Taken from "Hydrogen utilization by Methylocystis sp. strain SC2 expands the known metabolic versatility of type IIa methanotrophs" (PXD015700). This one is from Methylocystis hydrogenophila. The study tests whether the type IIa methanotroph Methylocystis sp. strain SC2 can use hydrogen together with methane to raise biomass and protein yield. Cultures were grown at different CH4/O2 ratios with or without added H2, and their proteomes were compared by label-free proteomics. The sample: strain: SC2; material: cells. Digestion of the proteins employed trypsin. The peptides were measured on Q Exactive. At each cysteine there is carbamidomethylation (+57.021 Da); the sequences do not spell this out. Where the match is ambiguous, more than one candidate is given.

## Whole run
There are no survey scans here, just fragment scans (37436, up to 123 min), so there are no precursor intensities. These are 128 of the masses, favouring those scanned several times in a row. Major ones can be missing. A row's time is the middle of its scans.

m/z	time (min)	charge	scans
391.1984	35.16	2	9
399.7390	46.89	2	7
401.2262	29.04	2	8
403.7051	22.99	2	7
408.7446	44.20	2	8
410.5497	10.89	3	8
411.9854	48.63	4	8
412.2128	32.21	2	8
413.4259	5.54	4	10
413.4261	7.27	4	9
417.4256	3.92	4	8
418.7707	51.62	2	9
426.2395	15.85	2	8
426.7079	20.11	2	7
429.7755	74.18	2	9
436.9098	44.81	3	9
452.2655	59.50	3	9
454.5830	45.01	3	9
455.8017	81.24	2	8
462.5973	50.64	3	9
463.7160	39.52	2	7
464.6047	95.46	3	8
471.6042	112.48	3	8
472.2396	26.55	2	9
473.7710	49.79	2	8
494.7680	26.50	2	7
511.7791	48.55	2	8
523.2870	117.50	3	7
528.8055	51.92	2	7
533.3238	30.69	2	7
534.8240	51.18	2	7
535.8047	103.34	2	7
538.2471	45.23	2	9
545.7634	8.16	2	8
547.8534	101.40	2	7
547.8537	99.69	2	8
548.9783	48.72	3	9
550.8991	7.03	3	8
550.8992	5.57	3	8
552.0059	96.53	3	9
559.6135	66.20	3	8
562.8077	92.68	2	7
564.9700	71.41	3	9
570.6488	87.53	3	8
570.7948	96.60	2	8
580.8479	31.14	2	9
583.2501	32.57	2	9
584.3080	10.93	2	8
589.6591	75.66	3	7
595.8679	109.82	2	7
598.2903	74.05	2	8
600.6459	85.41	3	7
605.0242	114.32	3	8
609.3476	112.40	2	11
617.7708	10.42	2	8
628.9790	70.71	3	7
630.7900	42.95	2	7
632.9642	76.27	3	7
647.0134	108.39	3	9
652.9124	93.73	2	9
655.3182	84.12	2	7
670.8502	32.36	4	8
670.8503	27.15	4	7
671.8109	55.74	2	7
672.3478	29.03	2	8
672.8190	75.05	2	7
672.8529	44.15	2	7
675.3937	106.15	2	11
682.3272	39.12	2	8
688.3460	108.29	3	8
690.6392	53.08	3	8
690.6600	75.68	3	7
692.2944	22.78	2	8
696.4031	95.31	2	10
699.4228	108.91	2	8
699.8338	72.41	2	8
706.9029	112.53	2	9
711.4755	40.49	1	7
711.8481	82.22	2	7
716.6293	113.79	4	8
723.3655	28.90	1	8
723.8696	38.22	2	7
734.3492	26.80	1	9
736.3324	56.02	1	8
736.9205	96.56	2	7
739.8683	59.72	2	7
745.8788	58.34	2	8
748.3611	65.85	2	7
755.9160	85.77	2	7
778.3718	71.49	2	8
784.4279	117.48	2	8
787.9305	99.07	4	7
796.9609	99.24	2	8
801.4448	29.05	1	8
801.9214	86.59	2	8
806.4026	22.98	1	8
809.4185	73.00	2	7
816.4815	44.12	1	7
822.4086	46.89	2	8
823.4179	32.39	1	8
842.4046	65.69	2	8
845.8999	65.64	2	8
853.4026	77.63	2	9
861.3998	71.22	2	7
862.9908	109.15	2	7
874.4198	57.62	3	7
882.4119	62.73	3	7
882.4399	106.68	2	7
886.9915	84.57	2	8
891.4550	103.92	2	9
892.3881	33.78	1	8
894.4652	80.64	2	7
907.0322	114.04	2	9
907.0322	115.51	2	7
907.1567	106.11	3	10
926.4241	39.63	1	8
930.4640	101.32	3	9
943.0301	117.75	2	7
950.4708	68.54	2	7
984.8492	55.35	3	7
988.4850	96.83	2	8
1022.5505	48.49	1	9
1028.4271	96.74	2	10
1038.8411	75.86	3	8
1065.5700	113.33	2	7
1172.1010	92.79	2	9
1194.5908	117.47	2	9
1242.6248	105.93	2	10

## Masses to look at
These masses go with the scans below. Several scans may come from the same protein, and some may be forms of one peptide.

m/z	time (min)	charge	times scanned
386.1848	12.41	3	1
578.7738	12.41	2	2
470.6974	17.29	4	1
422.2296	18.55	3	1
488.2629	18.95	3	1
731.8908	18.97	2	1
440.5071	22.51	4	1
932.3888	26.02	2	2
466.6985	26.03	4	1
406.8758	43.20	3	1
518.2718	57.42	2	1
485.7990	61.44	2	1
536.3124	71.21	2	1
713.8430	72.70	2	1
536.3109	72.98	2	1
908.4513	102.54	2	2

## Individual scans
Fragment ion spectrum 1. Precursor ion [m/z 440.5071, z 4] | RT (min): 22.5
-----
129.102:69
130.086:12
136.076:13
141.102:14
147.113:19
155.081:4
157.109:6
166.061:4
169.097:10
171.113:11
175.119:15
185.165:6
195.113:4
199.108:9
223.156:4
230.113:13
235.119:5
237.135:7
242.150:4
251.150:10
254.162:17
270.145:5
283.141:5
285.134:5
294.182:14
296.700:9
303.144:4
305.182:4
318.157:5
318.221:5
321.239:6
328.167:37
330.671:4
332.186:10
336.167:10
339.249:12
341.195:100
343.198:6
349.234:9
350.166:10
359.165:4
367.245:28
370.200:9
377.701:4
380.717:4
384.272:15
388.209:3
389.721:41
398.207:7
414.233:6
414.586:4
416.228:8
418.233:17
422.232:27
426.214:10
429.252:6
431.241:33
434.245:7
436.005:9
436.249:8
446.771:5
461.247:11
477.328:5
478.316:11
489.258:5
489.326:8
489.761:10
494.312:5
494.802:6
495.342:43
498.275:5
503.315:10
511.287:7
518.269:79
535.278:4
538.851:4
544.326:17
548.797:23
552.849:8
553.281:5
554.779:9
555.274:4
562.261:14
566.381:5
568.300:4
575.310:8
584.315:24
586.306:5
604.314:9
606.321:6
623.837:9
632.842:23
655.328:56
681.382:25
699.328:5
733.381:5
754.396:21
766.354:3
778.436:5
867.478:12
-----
Best match: RPLKPATQLVHGGTQR - 0.99
Source protein: O-succinylhomoserine sulfhydrylase (metZ, A0ABX6EG06, Methylocystis rosea)
Matched peaks:
ion	m/z
y5	518.269
y6	655.328
b4	495.342
y6++	328.167
b3	367.245
y12+++	422.232
y11++	584.315
y12++	632.842
y10++	548.797
y7	754.396
b2	254.162
y1	175.119
internal PA-CO	141.102
internal TQ	230.113
a3	339.249
y8	867.478
y4	461.247
b4-NH3	478.316
b9++	503.315
internal PA	169.097
y9-NH3++	489.761
b3-H2O	349.234
p-H2O++++	436.005
b5++	296.700
y12-H2O++	623.837
b10++	552.849
p-NH3++++	436.249
y11-H2O++	575.310
internal PATQ	398.207
internal PATQL	511.287
b2-NH3	237.135
y8++	434.245
y1-H2O	157.109
internal TQL	343.198
b9-NH3++	494.802
internal ATQL	414.233
b8++	446.771
b9-H2O++	494.312
b4-H2O	477.328
internal PAT	270.145
y9++	498.275
y7++	377.701
internal QL	242.150
b11+++	414.586

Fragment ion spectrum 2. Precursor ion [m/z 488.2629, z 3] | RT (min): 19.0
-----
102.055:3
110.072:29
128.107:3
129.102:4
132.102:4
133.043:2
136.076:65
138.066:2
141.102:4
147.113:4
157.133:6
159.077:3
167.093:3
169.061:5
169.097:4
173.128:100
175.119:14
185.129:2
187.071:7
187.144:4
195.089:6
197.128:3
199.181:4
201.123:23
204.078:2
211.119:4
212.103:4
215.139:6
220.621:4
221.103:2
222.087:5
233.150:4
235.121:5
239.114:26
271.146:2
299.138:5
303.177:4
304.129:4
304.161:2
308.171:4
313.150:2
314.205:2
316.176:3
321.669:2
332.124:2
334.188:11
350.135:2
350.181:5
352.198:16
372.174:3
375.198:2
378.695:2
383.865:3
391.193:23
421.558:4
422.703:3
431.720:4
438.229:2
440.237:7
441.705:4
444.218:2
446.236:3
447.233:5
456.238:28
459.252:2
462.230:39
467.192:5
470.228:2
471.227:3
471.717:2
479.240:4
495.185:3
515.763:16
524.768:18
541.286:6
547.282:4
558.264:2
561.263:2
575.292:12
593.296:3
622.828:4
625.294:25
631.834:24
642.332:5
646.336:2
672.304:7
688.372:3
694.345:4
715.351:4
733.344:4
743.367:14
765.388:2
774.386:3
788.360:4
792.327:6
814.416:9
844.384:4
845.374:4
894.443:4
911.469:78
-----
Best match: SLITHPATTTHQR - 0.99
Source protein: O-succinylhomoserine sulfhydrylase (metZ, A0ABX6EG06, Methylocystis rosea)
Matched peaks:
ion	m/z
a2	173.128
y8	911.469
imm H	110.072
y8++	456.238
internal TH	239.114
y11++	631.834
b2	201.123
y9++	524.768
y9-H2O++	515.763
internal ITH	352.198
y1	175.119
y10++	575.292
internal ITH-H2O	334.188
y7	814.416
y3	440.237
internal IT	215.139
y4	541.286
y5	642.332
y8-H2O++	447.233
internal HP	235.121
y11-H2O++	622.828
y2	303.177
internal PA	169.097
internal IT-CO	187.144
y11+++	421.558
internal PA-CO	141.102
internal TH-CO	211.119
y3++	220.621
y8-NH3	894.443
y10+++	383.865
internal IT-H2O	197.128
y12++	688.372
y12+++	459.252
b3	314.205
y5++	321.669
y4++	271.146
internal TH-H2O	221.103

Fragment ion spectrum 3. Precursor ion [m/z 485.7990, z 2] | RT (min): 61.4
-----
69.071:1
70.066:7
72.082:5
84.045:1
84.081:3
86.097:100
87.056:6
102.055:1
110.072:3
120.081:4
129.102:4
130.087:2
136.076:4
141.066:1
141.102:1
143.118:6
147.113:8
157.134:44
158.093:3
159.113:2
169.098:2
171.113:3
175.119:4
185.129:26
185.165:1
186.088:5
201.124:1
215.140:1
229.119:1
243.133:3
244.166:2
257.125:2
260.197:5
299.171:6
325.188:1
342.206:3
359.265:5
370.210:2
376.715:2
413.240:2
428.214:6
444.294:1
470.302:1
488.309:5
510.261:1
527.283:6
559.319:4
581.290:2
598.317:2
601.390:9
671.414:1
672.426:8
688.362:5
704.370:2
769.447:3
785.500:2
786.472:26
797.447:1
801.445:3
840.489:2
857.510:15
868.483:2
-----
Best match: no confident match

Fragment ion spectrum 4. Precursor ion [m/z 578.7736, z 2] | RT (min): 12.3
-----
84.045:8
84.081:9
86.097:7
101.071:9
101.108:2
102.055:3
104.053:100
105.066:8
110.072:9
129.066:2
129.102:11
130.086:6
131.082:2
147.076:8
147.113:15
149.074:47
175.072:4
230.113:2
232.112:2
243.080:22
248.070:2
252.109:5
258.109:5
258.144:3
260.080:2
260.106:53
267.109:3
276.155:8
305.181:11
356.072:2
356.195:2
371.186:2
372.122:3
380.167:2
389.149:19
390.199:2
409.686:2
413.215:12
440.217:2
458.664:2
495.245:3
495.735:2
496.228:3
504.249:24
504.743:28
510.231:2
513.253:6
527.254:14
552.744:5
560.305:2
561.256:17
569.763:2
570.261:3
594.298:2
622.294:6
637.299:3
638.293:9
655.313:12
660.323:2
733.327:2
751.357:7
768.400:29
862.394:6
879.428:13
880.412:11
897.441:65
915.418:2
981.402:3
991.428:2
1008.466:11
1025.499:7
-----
Best match: MQELQNHEK - 0.99
Source protein: DUF4175 domain-containing protein (F7D13_17235, A0ABX6ERY9, Methylocystis rosea)
Matched peaks:
ion	m/z
imm M	104.053
y7	897.441
b2	260.106
y6	768.400
y8-NH3++	504.743
y8-H2O++	504.249
b2-NH3	243.080
b3	389.149
y1	147.113
y4	527.254
y7-H2O	879.428
y3	413.215
y5	655.313
y8-NH3	1008.466
y7-NH3	880.412
y1-H2O	129.102
imm K-NH3	84.081
y5-NH3	638.293
imm Q	101.071
imm H	110.072
y2	276.155
imm E-H2O	84.045
y8	1025.499
imm L/I	86.097
y8++	513.253
y1-NH3	130.086
internal QE	258.109
internal NH	252.109
imm E	102.055
b3-NH3	372.122
y2-H2O	258.144
y5-H2O	637.299
internal HE	267.109
p-NH3++	570.261
y4-NH3	510.231
p-H2O++	569.763
a2	232.112
internal QE-CO	230.113
internal QNH	380.167
y7-H2O++	440.217
internal LQN	356.195
imm K	101.108

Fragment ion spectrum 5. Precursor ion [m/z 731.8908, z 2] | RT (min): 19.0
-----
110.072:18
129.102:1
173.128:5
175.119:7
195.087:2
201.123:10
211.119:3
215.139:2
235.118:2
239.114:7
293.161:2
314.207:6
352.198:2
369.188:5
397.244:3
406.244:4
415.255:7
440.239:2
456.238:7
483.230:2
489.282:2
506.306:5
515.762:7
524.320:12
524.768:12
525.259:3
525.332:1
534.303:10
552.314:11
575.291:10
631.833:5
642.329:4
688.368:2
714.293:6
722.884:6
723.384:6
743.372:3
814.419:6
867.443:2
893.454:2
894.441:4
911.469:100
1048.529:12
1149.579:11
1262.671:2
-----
The same neutral mass as scan 2, in a different charge state and at about the same time. Recurring here: that scan's y3, y5, y7, y8, y8++, y9++, y10++ and y11++.
Best match: SLITHPATTTHQR - 0.99
Source protein: O-succinylhomoserine sulfhydrylase (metZ, A0ABX6EG06, Methylocystis rosea)
Matched peaks:
ion	m/z
y8	911.469
imm H	110.072
a5	524.320
y9++	524.768
y9	1048.529
y10	1149.579
b5	552.314
b2	201.123
b5-H2O	534.303
y10++	575.291
internal TH	239.114
y9-H2O++	515.762
y8++	456.238
b4	415.255
y1	175.119
b3	314.207
y7	814.419
p-NH3++	723.384
p-H2O++	722.884
a2	173.128
y11++	631.833
y8-NH3	894.441
y5	642.329
b4-H2O	397.244
y6	743.372
internal TH-CO	211.119
internal ITH	352.198
internal HP	235.118
internal IT	215.139
y11	1262.671
y3	440.239
y8-H2O	893.454

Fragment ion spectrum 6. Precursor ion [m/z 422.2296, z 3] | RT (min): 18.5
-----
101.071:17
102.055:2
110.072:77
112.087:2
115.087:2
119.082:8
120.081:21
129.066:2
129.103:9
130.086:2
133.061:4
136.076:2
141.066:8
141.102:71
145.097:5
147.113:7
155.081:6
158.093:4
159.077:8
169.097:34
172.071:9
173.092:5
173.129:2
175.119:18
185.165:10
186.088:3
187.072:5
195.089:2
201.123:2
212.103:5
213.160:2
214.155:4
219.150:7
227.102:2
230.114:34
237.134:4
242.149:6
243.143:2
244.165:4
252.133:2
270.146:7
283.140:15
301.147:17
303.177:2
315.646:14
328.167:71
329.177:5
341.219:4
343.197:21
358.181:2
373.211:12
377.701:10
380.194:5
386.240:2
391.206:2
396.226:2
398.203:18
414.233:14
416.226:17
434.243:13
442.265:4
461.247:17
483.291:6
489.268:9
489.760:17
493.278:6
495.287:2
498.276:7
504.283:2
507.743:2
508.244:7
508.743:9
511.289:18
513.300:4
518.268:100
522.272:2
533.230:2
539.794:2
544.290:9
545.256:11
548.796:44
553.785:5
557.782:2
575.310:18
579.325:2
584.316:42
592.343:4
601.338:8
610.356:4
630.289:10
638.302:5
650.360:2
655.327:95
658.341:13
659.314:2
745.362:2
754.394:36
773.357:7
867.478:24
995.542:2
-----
Compared with scan 1, the neutral mass is about 494.33 Da lighter. The peaks in common include that scan's y6++, y7, y7++, y8, y8++, y9++, y10++ and y11++.
Best match: PATQLVHGGTQR - 0.99
Source protein: O-succinylhomoserine sulfhydrylase (metZ, A0ABX6EG06, Methylocystis rosea)
Matched peaks:
ion	m/z
y5	518.268
y6	655.327
imm H	110.072
a2	141.102
y6++	328.167
y10++	548.796
y11++	584.316
y7	754.394
b2	169.097
internal TQ	230.114
y8	867.478
internal TQL	343.197
y1	175.119
y11-H2O++	575.310
b5	511.289
b4	398.203
y9-NH3++	489.760
p-H2O+++	416.226
y4	461.247
imm Q	101.071
internal ATQL	414.233
y8++	434.243
internal LV-CO	185.165
y7++	377.701
y9-H2O++	489.268
internal GT-H2O	141.066
internal GT	159.077
y9++	498.276
b3	270.146
b5-H2O	493.278
a5	483.291
internal AT-H2O	155.081
a3	242.149
b4-H2O	380.194
internal TQ-H2O	212.103
y6-NH3	638.302
internal AT-CO	145.097
internal AT	173.092
y1-NH3	158.093
internal VH	237.134
b6	610.356
b6-H2O	592.343
internal QLV	341.219
internal TQLV	442.265
y2	303.177
y9	995.542
internal HG	195.089
internal LV	213.160
imm R-NH3	112.087
y10-H2O++	539.794
b3-H2O	252.133

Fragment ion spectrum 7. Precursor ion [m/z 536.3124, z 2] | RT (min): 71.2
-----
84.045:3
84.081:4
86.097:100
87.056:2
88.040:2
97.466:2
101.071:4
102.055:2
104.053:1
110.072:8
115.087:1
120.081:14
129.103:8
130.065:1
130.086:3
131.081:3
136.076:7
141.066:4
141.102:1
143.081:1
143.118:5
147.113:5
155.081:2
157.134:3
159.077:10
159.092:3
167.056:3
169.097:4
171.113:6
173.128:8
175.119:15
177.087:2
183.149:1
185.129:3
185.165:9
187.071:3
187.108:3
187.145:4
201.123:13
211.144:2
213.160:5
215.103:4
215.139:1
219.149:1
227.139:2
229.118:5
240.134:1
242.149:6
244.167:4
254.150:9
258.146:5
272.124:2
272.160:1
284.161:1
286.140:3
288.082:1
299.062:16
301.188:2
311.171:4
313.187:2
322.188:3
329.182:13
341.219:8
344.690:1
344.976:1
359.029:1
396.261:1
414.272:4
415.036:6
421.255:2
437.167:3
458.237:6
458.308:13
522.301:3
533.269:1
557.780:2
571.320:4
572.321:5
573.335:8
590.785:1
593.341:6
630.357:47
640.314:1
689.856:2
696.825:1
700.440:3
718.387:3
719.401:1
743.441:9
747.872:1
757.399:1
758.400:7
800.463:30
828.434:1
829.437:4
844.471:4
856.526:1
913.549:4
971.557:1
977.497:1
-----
Best match: ASLGIGDGLLR - 0.99
Source protein: O-succinylhomoserine sulfhydrylase (metZ, A0ABX6EG06, Methylocystis rosea)
Matched peaks:
ion	m/z
imm L/I	86.097
y6	630.357
y8	800.463
y1	175.119
internal SL	201.123
b4	329.182
y4	458.308
b2	159.077
b3-H2O	254.150
y7	743.441
internal LGIG	341.219
internal SL-CO	173.128
y5	573.335
internal LG	171.113
internal LG-CO	143.118
internal SLG	258.146
b4-H2O	311.171
a3	244.167
b2-H2O	141.066
y9	913.549
a2	131.081
internal IGD	286.140
imm D	88.040
a4	301.188
b3	272.160
internal SLG-H2O	240.134

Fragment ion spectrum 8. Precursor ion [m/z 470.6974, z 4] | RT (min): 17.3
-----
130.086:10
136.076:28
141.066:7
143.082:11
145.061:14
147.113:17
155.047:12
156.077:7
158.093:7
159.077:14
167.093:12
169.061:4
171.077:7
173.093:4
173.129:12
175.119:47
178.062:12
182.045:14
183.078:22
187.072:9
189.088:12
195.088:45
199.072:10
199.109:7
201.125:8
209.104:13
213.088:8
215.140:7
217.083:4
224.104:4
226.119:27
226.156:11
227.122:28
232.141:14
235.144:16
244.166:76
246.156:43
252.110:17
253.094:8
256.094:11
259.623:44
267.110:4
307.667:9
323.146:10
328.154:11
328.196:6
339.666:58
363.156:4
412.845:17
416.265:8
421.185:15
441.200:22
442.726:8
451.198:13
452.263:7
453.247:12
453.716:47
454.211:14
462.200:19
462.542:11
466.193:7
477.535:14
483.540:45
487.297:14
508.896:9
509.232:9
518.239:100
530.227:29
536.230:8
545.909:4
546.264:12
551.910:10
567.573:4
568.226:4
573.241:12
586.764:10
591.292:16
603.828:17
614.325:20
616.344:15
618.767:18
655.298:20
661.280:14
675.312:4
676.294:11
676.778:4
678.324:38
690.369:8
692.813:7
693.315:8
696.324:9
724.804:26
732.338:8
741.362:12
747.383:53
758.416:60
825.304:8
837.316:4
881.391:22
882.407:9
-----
Best match: GSEGTPDHAM(ox)PEHPMDR - 0.99
Source protein: DUF4175 domain-containing protein (F7D13_17235, A0ABX6ERY9, Methylocystis rosea)
Matched peaks:
ion	m/z
y4	518.239
y1	175.119
y12+++	483.540
y4++	259.623
y12++	724.804
y7++	441.200
y7	881.391
y5	655.298
y10++	618.767
y10+++	412.845
y3	421.185
b2	145.061
b3-H2O	256.094
y5++	328.154
y10-CH4SO++	586.764
y14+++	536.230
p-H2O++++	466.193
y1-NH3	158.093

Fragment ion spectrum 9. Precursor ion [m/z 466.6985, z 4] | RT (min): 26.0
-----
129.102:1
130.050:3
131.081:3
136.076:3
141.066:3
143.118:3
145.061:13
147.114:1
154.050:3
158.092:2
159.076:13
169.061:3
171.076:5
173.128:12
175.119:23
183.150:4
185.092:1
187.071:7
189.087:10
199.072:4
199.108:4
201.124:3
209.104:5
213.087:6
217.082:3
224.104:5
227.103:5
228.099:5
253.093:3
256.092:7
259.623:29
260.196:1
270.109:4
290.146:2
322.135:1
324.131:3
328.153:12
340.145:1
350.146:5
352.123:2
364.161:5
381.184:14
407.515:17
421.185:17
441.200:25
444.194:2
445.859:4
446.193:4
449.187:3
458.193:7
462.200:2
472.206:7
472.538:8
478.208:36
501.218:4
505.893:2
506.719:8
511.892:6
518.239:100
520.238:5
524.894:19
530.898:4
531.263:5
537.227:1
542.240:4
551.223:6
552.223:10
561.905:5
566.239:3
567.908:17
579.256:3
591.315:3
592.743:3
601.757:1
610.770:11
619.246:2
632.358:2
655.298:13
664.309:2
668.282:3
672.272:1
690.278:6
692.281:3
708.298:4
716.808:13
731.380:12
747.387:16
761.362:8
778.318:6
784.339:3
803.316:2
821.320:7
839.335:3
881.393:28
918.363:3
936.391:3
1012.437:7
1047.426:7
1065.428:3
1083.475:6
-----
Compared with scan 8, this peptide measures about 16.00 Da lighter. The peaks in common include that scan's y1, y3, y4, y4++, y5, y5++, y7 and y7++. Moved by the same mass, divided by the ion's charge: that scan's y10++ to 610.770, y10+++ to 407.515, y12++ to 716.808, y12+++ to 478.208, y14+++ to 530.898.
Best match: GSEGTPDHAMPEHPMDR - 0.99
Source protein: DUF4175 domain-containing protein (F7D13_17235, A0ABX6ERY9, Methylocystis rosea)
Matched peaks:
ion	m/z
y4	518.239
y12+++	478.208
y4++	259.623
y7	881.393
y7++	441.200
y1	175.119
y3	421.185
y10+++	407.515
b2	145.061
y5	655.298
internal GT	159.076
y12++	716.808
y5++	328.153
y10++	610.770
internal PDHAM	552.223
internal SE-CO	189.087
y8++	506.719
b3-H2O	256.092
y8	1012.437
internal EG	187.071
internal PD	213.087
y9	1083.475
y13+++	511.892
internal PEH	364.161
internal PDH	350.146
internal PE	227.103
internal HA	209.104
y4-NH3	501.218
y11+++ iso1	446.193
y9++	542.240
y14+++	530.898
y12-NH3++	708.298
internal SE-H2O	199.072
y11+++	445.859
internal TP	199.108
internal DH	253.093
y11++	668.282
internal EG-H2O	169.061
internal DHA	324.131
internal GT-CO	131.081
y6	784.339
internal GT-H2O	141.066
internal SE	217.082
y2	290.146
y1-NH3	158.092
p-H2O++++	462.200
internal HAM	340.145
internal PD-CO	185.092
y10-H2O++	601.757

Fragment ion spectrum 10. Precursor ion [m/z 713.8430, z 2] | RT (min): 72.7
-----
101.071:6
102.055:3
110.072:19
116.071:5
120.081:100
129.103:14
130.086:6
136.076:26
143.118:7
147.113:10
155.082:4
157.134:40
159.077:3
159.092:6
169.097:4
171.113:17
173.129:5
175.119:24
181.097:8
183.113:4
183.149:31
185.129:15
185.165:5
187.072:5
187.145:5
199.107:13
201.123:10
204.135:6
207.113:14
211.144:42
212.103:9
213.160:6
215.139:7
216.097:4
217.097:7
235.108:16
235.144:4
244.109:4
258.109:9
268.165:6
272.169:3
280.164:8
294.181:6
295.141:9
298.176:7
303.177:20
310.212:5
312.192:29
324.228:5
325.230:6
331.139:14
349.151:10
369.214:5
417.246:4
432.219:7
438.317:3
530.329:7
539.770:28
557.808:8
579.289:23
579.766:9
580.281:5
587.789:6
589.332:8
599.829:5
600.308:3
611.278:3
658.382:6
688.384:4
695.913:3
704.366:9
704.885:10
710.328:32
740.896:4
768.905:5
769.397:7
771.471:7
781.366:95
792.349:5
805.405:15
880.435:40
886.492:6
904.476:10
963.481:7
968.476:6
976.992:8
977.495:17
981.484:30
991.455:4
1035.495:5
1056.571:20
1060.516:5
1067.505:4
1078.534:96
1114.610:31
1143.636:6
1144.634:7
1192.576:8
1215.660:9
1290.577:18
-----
Best match: FSNPTVAMFEQR - 0.99
Source protein: O-succinylhomoserine sulfhydrylase (metZ, A0ABX6EG06, Methylocystis rosea)
Matched peaks:
ion	m/z
imm F	120.081
y9	1078.534
y6	781.366
y7	880.435
y5	710.328
y8	981.484
y9++	539.770
y1	175.119
y4	579.289
y2	303.177
internal VA	171.113
b2	235.108
a2	207.113
b3-H2O	331.139
internal PT	199.107
b3	349.151
internal TV	201.123
internal NP	212.103
internal EQ	258.109
y10	1192.576
internal PTV-H2O	280.164
internal PT-H2O	181.097
b2-H2O	217.097
internal PTV	298.176
y3	432.219
internal VA-CO	143.118
imm Q	101.071
y10-H2O++	587.789
internal PTVA	369.214
y9-H2O	1060.516
internal TV-CO	173.129
internal TV-H2O	183.113
imm E	102.055

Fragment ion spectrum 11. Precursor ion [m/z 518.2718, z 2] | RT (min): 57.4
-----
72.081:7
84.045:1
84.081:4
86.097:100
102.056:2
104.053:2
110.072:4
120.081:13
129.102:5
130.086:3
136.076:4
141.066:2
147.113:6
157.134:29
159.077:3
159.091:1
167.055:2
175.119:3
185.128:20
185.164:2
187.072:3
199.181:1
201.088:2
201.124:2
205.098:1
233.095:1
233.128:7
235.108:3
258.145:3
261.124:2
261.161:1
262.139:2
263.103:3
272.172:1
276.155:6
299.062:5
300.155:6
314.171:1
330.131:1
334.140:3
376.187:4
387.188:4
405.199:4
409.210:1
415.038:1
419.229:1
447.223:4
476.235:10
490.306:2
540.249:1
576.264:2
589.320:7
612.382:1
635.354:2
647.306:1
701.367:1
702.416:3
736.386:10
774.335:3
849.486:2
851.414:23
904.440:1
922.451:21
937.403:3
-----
Best match: IADFLAEEK - 0.99
Source protein: O-succinylhomoserine sulfhydrylase (metZ, A0ABX6EG06, Methylocystis rosea)
Matched peaks:
ion	m/z
imm L/I	86.097
a2	157.134
y7	851.414
y8	922.451
b2	185.128
imm F	120.081
y4	476.235
y6	736.386
y5	589.320
y2	276.155
b3	300.155
y1	147.113
y1-H2O	129.102
b4	447.223
y3-H2O	387.188
y3	405.199
internal DFL	376.187
imm K-NH3	84.081
y1-NH3	130.086
y2-H2O	258.145
internal DF	263.103
internal ADF	334.140
internal AD	187.072
internal AD-CO	159.077
internal DF-CO	235.108
internal AE	201.088
imm E	102.056
imm E-H2O	84.045
a4	419.229
internal AEE	330.131
internal FL	261.161
y8-H2O	904.440
internal LAE	314.171

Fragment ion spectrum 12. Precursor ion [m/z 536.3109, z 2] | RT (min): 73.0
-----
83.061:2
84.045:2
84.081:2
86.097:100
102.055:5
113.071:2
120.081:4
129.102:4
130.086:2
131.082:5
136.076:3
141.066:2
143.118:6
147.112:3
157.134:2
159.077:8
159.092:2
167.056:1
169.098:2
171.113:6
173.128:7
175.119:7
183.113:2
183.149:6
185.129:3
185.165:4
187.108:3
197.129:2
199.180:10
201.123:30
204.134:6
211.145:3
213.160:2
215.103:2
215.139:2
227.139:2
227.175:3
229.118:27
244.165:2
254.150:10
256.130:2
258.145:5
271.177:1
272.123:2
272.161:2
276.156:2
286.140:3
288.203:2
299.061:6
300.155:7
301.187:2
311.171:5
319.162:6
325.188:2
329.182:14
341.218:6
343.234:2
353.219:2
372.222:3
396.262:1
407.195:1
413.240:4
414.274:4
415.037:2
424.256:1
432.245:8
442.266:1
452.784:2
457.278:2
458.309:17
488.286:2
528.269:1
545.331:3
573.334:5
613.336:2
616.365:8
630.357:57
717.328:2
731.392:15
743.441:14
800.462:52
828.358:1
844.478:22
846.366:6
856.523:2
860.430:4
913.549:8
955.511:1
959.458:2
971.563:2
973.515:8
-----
Same precursor as scan 7, but 2 min later. The peaks in common include that scan's b4, y1, y4, y5, y6, y7, y8 and y9.
Best match: ASLGIGDGLLR - 0.99
Source protein: O-succinylhomoserine sulfhydrylase (metZ, A0ABX6EG06, Methylocystis rosea)
Matched peaks:
ion	m/z
imm L/I	86.097
y6	630.357
y8	800.462
internal SL	201.123
y4	458.309
y7	743.441
b4	329.182
b3-H2O	254.150
internal LL-CO	199.180
b2	159.077
y9	913.549
y1	175.119
internal SL-CO	173.128
internal LGIG	341.218
internal LG	171.113
internal LG-CO	143.118
y5	573.334
internal SLG	258.145
a2	131.082
b4-H2O	311.171
a5	414.274
internal LL	227.175
internal IGD	286.140
y7++	372.222
y2	288.203
a4	301.187
y6-NH3	613.336
internal SL-H2O	183.113
a3	244.165
b2-H2O	141.066
y9++	457.278
b3	272.161
b5-H2O	424.256
b5	442.266
y2-NH3	271.177
Probably mixed in: VEIDALLDGK, 2+, precursor 536.80. Ions: y1 147.112, y2 204.134, b2 229.118, y3 319.162, y4 432.245, b5 528.269, y5 545.331, y6 616.365, y7 731.392, y8 844.478, y9 973.515

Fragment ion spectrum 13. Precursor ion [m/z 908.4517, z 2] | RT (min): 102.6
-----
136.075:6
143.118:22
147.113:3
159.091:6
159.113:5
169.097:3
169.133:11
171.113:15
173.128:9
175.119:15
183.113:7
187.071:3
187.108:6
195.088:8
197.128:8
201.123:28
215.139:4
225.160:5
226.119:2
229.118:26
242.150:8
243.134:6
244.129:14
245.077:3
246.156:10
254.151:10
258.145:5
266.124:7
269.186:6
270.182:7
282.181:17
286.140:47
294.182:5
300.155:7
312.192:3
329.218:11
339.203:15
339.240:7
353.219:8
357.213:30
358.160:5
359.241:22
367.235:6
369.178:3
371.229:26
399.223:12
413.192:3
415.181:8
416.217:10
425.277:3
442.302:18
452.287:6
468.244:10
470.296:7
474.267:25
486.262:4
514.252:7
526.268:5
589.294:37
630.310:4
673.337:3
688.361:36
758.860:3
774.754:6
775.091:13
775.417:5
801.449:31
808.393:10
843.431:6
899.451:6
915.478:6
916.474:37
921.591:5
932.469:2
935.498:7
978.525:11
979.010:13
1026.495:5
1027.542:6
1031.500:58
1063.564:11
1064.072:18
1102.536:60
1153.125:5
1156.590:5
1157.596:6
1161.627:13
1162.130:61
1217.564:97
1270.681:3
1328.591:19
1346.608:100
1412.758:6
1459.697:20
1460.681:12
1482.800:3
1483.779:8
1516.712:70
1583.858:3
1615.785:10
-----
Best match: LSVGLEDADDLVDDLAR - 0.99
Source protein: O-succinylhomoserine sulfhydrylase (metZ, A0ABX6EG06, Methylocystis rosea)
Matched peaks:
ion	m/z
y12	1346.608
y11	1217.564
y14	1516.712
y10	1102.536
y9	1031.500
y8	916.474
y5	589.294
y6	688.361
y7	801.449
b4	357.213
b2	201.123
internal DL	229.118
y4	474.267
internal GL-CO	143.118
y3	359.241
y13	1459.697
y12-H2O	1328.591
a5	442.302
b3-H2O	282.181
b4-H2O	339.203
y1	175.119
internal GL	171.113
internal SVG	244.129
internal VGLE	399.223
a4	329.218
y2	246.156
y15	1615.785
y15++	808.393
a2	173.128
internal GLED	415.181
internal VGL	270.182
internal GLE	300.155
b5	470.296
b2-H2O	183.113
b5-H2O	452.287
internal SV	187.108
p-H2O++	899.451
internal LE	243.134
internal SV-CO	159.113
internal LED	358.160
internal LE-CO	215.139
internal SV-H2O	169.097
internal ED	245.077
y14++	758.860
internal DA	187.071
internal SVG-H2O	226.119

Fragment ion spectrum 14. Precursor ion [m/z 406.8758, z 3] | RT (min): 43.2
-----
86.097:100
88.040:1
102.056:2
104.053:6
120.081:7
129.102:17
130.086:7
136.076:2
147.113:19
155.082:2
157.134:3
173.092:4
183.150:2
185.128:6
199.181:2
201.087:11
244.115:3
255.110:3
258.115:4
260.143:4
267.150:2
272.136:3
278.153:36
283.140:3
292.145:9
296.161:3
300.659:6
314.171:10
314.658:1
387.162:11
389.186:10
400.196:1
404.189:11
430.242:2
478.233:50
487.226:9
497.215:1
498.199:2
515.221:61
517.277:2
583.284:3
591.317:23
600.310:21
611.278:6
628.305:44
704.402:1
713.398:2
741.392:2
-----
Best match: DRDQLIAEMK - 0.99
Source protein: DUF4175 domain-containing protein (F7D13_17235, A0ABX6ERY9, Methylocystis rosea)
Matched peaks:
ion	m/z
imm L/I	86.097
b4	515.221
y4	478.233
b5	628.305
y2	278.153
y5	591.317
a5	600.310
y1	147.113
y1-H2O	129.102
internal AE	201.087
b3	387.162
internal IAE	314.171
y3-H2O	389.186
a4	487.226
y1-NH3	130.086
b5-NH3	611.278
internal IA	185.128
imm M	104.053
y2-H2O	260.143
internal AE-CO	173.092
b4++	258.115
y5++	296.161
b2	272.136
internal IA-CO	157.134
b2-NH3	255.110
b6	741.392
b4-NH3	498.199
imm E	102.056
a6	713.398
b4-H2O	497.215
a1	88.040
y6	704.402
b5++	314.658
internal RDQ	400.196

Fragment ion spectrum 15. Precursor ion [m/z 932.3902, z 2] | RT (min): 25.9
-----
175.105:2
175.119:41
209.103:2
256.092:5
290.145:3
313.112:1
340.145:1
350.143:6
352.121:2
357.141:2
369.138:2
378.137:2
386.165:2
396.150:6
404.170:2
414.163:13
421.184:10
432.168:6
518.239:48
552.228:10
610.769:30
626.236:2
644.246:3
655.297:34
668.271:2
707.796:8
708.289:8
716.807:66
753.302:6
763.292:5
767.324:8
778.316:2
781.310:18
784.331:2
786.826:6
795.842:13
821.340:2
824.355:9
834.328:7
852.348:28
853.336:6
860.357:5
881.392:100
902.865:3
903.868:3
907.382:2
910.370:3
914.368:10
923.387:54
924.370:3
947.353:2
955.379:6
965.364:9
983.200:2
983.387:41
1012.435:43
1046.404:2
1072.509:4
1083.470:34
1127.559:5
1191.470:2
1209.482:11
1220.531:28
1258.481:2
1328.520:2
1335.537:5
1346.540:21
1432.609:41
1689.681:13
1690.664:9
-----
The same neutral mass as scan 9, at another charge and at about the same time. Shared peaks include that scan's y5, y6, y7, y8, y9, y10++, y11++ and y12++.
Best match: GSEGTPDHAMPEHPMDR - 0.99
Source protein: DUF4175 domain-containing protein (F7D13_17235, A0ABX6ERY9, Methylocystis rosea)
Matched peaks:
ion	m/z
y7	881.392
y12++	716.807
p-H2O++	923.387
y4	518.239
y8	1012.435
b10	983.387
y12	1432.609
y1	175.119
y9	1083.470
y5	655.297
y10++	610.769
b9	852.348
y10	1220.531
b13	1346.540
b8	781.310
b5-H2O	414.163
b16	1689.681
y14++	795.842
b12	1209.482
y3	421.184
a9	824.355
b10-H2O	965.364
y12-NH3++	708.289
y13++	767.324
y12-H2O++	707.796
b9-H2O	834.328
y14-H2O++	786.826
internal PDH	350.143
b5	432.168
y11	1335.537
b8-H2O	763.292
y15++	860.357
b3-H2O	256.092
y16++	903.868
y2	290.145
b7	644.246
b13-H2O	1328.520
b12-H2O	1191.470
b7-H2O	626.236
y6	784.331
internal HA	209.103
y11++	668.271
internal HAM	340.145
b4-H2O	313.112

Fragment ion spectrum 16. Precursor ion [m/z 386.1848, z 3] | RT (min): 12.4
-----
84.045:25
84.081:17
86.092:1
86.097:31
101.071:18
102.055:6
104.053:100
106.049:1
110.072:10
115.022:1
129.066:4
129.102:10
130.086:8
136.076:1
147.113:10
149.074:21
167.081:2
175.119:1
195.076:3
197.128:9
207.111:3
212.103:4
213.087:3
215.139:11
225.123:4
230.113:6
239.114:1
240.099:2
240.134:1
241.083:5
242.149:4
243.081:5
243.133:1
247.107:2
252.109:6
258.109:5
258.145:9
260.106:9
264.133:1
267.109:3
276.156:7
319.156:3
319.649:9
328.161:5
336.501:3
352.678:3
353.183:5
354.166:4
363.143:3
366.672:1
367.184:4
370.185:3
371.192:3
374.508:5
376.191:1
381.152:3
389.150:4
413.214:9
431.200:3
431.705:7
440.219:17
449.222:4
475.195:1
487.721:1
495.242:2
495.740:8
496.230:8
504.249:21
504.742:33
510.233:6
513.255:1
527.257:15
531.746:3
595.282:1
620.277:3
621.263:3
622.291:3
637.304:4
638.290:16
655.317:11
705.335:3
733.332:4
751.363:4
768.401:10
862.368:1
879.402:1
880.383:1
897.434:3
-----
The same neutral mass as scan 4, at another charge and at about the same time. The peaks in common include that scan's b3, y1, y2, y3, y4, y5, y6 and y8++.
Best match: MQELQNHEK - 0.99
Source protein: DUF4175 domain-containing protein (F7D13_17235, A0ABX6ERY9, Methylocystis rosea)
Matched peaks:
ion	m/z
imm M	104.053
y8-NH3++	504.742
imm L/I	86.097
imm E-H2O	84.045
y8-H2O++	504.249
imm Q	101.071
imm K-NH3	84.081
y7-H2O++	440.219
y5-NH3	638.290
y4	527.257
y5	655.317
internal EL-CO	215.139
y6	768.401
y1	147.113
y1-H2O	129.102
imm H	110.072
y3	413.214
b2	260.106
y5-NH3++	319.649
y2-H2O	258.145
y1-NH3	130.086
y2	276.156
y4-NH3	510.233
imm E	102.055
internal QE-CO	230.113
internal NH	252.109
b2-NH3	243.081
internal QE	258.109
y5++	328.161
internal QEL-H2O	353.183
b3	389.150
y7++	449.222
y5-H2O	637.304
internal LQ	242.149
internal EL-H2O	225.123
y5-H2O++	319.156
internal HE	267.109
internal NHE	381.152
internal QEL	371.192
internal NHE-H2O	363.143
y3++	207.111
internal QE-H2O	240.099
y8++	513.255
y6-NH3++	376.191
y4++	264.133
internal HE-CO	239.114
internal EL	243.133

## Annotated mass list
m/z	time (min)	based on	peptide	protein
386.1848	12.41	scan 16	MQELQNHEK	DUF4175 domain-containing protein (A0ABX6ERY9)
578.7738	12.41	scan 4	MQELQNHEK	DUF4175 domain-containing protein (A0ABX6ERY9)
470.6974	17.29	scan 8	GSEGTPDHAM(ox)PEHPMDR	DUF4175 domain-containing protein (A0ABX6ERY9)
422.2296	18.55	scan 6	PATQLVHGGTQR	metZ
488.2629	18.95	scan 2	SLITHPATTTHQR	metZ
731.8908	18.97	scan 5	SLITHPATTTHQR	metZ
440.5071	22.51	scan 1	RPLKPATQLVHGGTQR	metZ
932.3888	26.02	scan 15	GSEGTPDHAMPEHPMDR	DUF4175 domain-containing protein (A0ABX6ERY9)
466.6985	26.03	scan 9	GSEGTPDHAMPEHPMDR	DUF4175 domain-containing protein (A0ABX6ERY9)
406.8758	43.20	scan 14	DRDQLIAEMK	DUF4175 domain-containing protein (A0ABX6ERY9)
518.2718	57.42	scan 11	IADFLAEEK	metZ
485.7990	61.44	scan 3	no label	-
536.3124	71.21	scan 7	ASLGIGDGLLR	metZ
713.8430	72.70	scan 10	FSNPTVAMFEQR	metZ
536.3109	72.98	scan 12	ASLGIGDGLLR	metZ
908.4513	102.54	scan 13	LSVGLEDADDLVDDLAR	metZ

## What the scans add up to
- Scans 1, 2, 5, 6, 7, 10, 11, 12 and 13: 7 peptides of O-succinylhomoserine sulfhydrylase (metZ, A0ABX6EG06, Methylocystis rosea). These scans cover residues 9-24, 64-75, 277-285, 347-359 and 366-393 of its 401 residues.
- Scans 4, 8, 9, 14, 15 and 16: 3 peptides of DUF4175 domain-containing protein (F7D13_17235, A0ABX6ERY9, Methylocystis rosea). These scans cover residues 48-56, 63-72 and 95-111 of its 111 residues.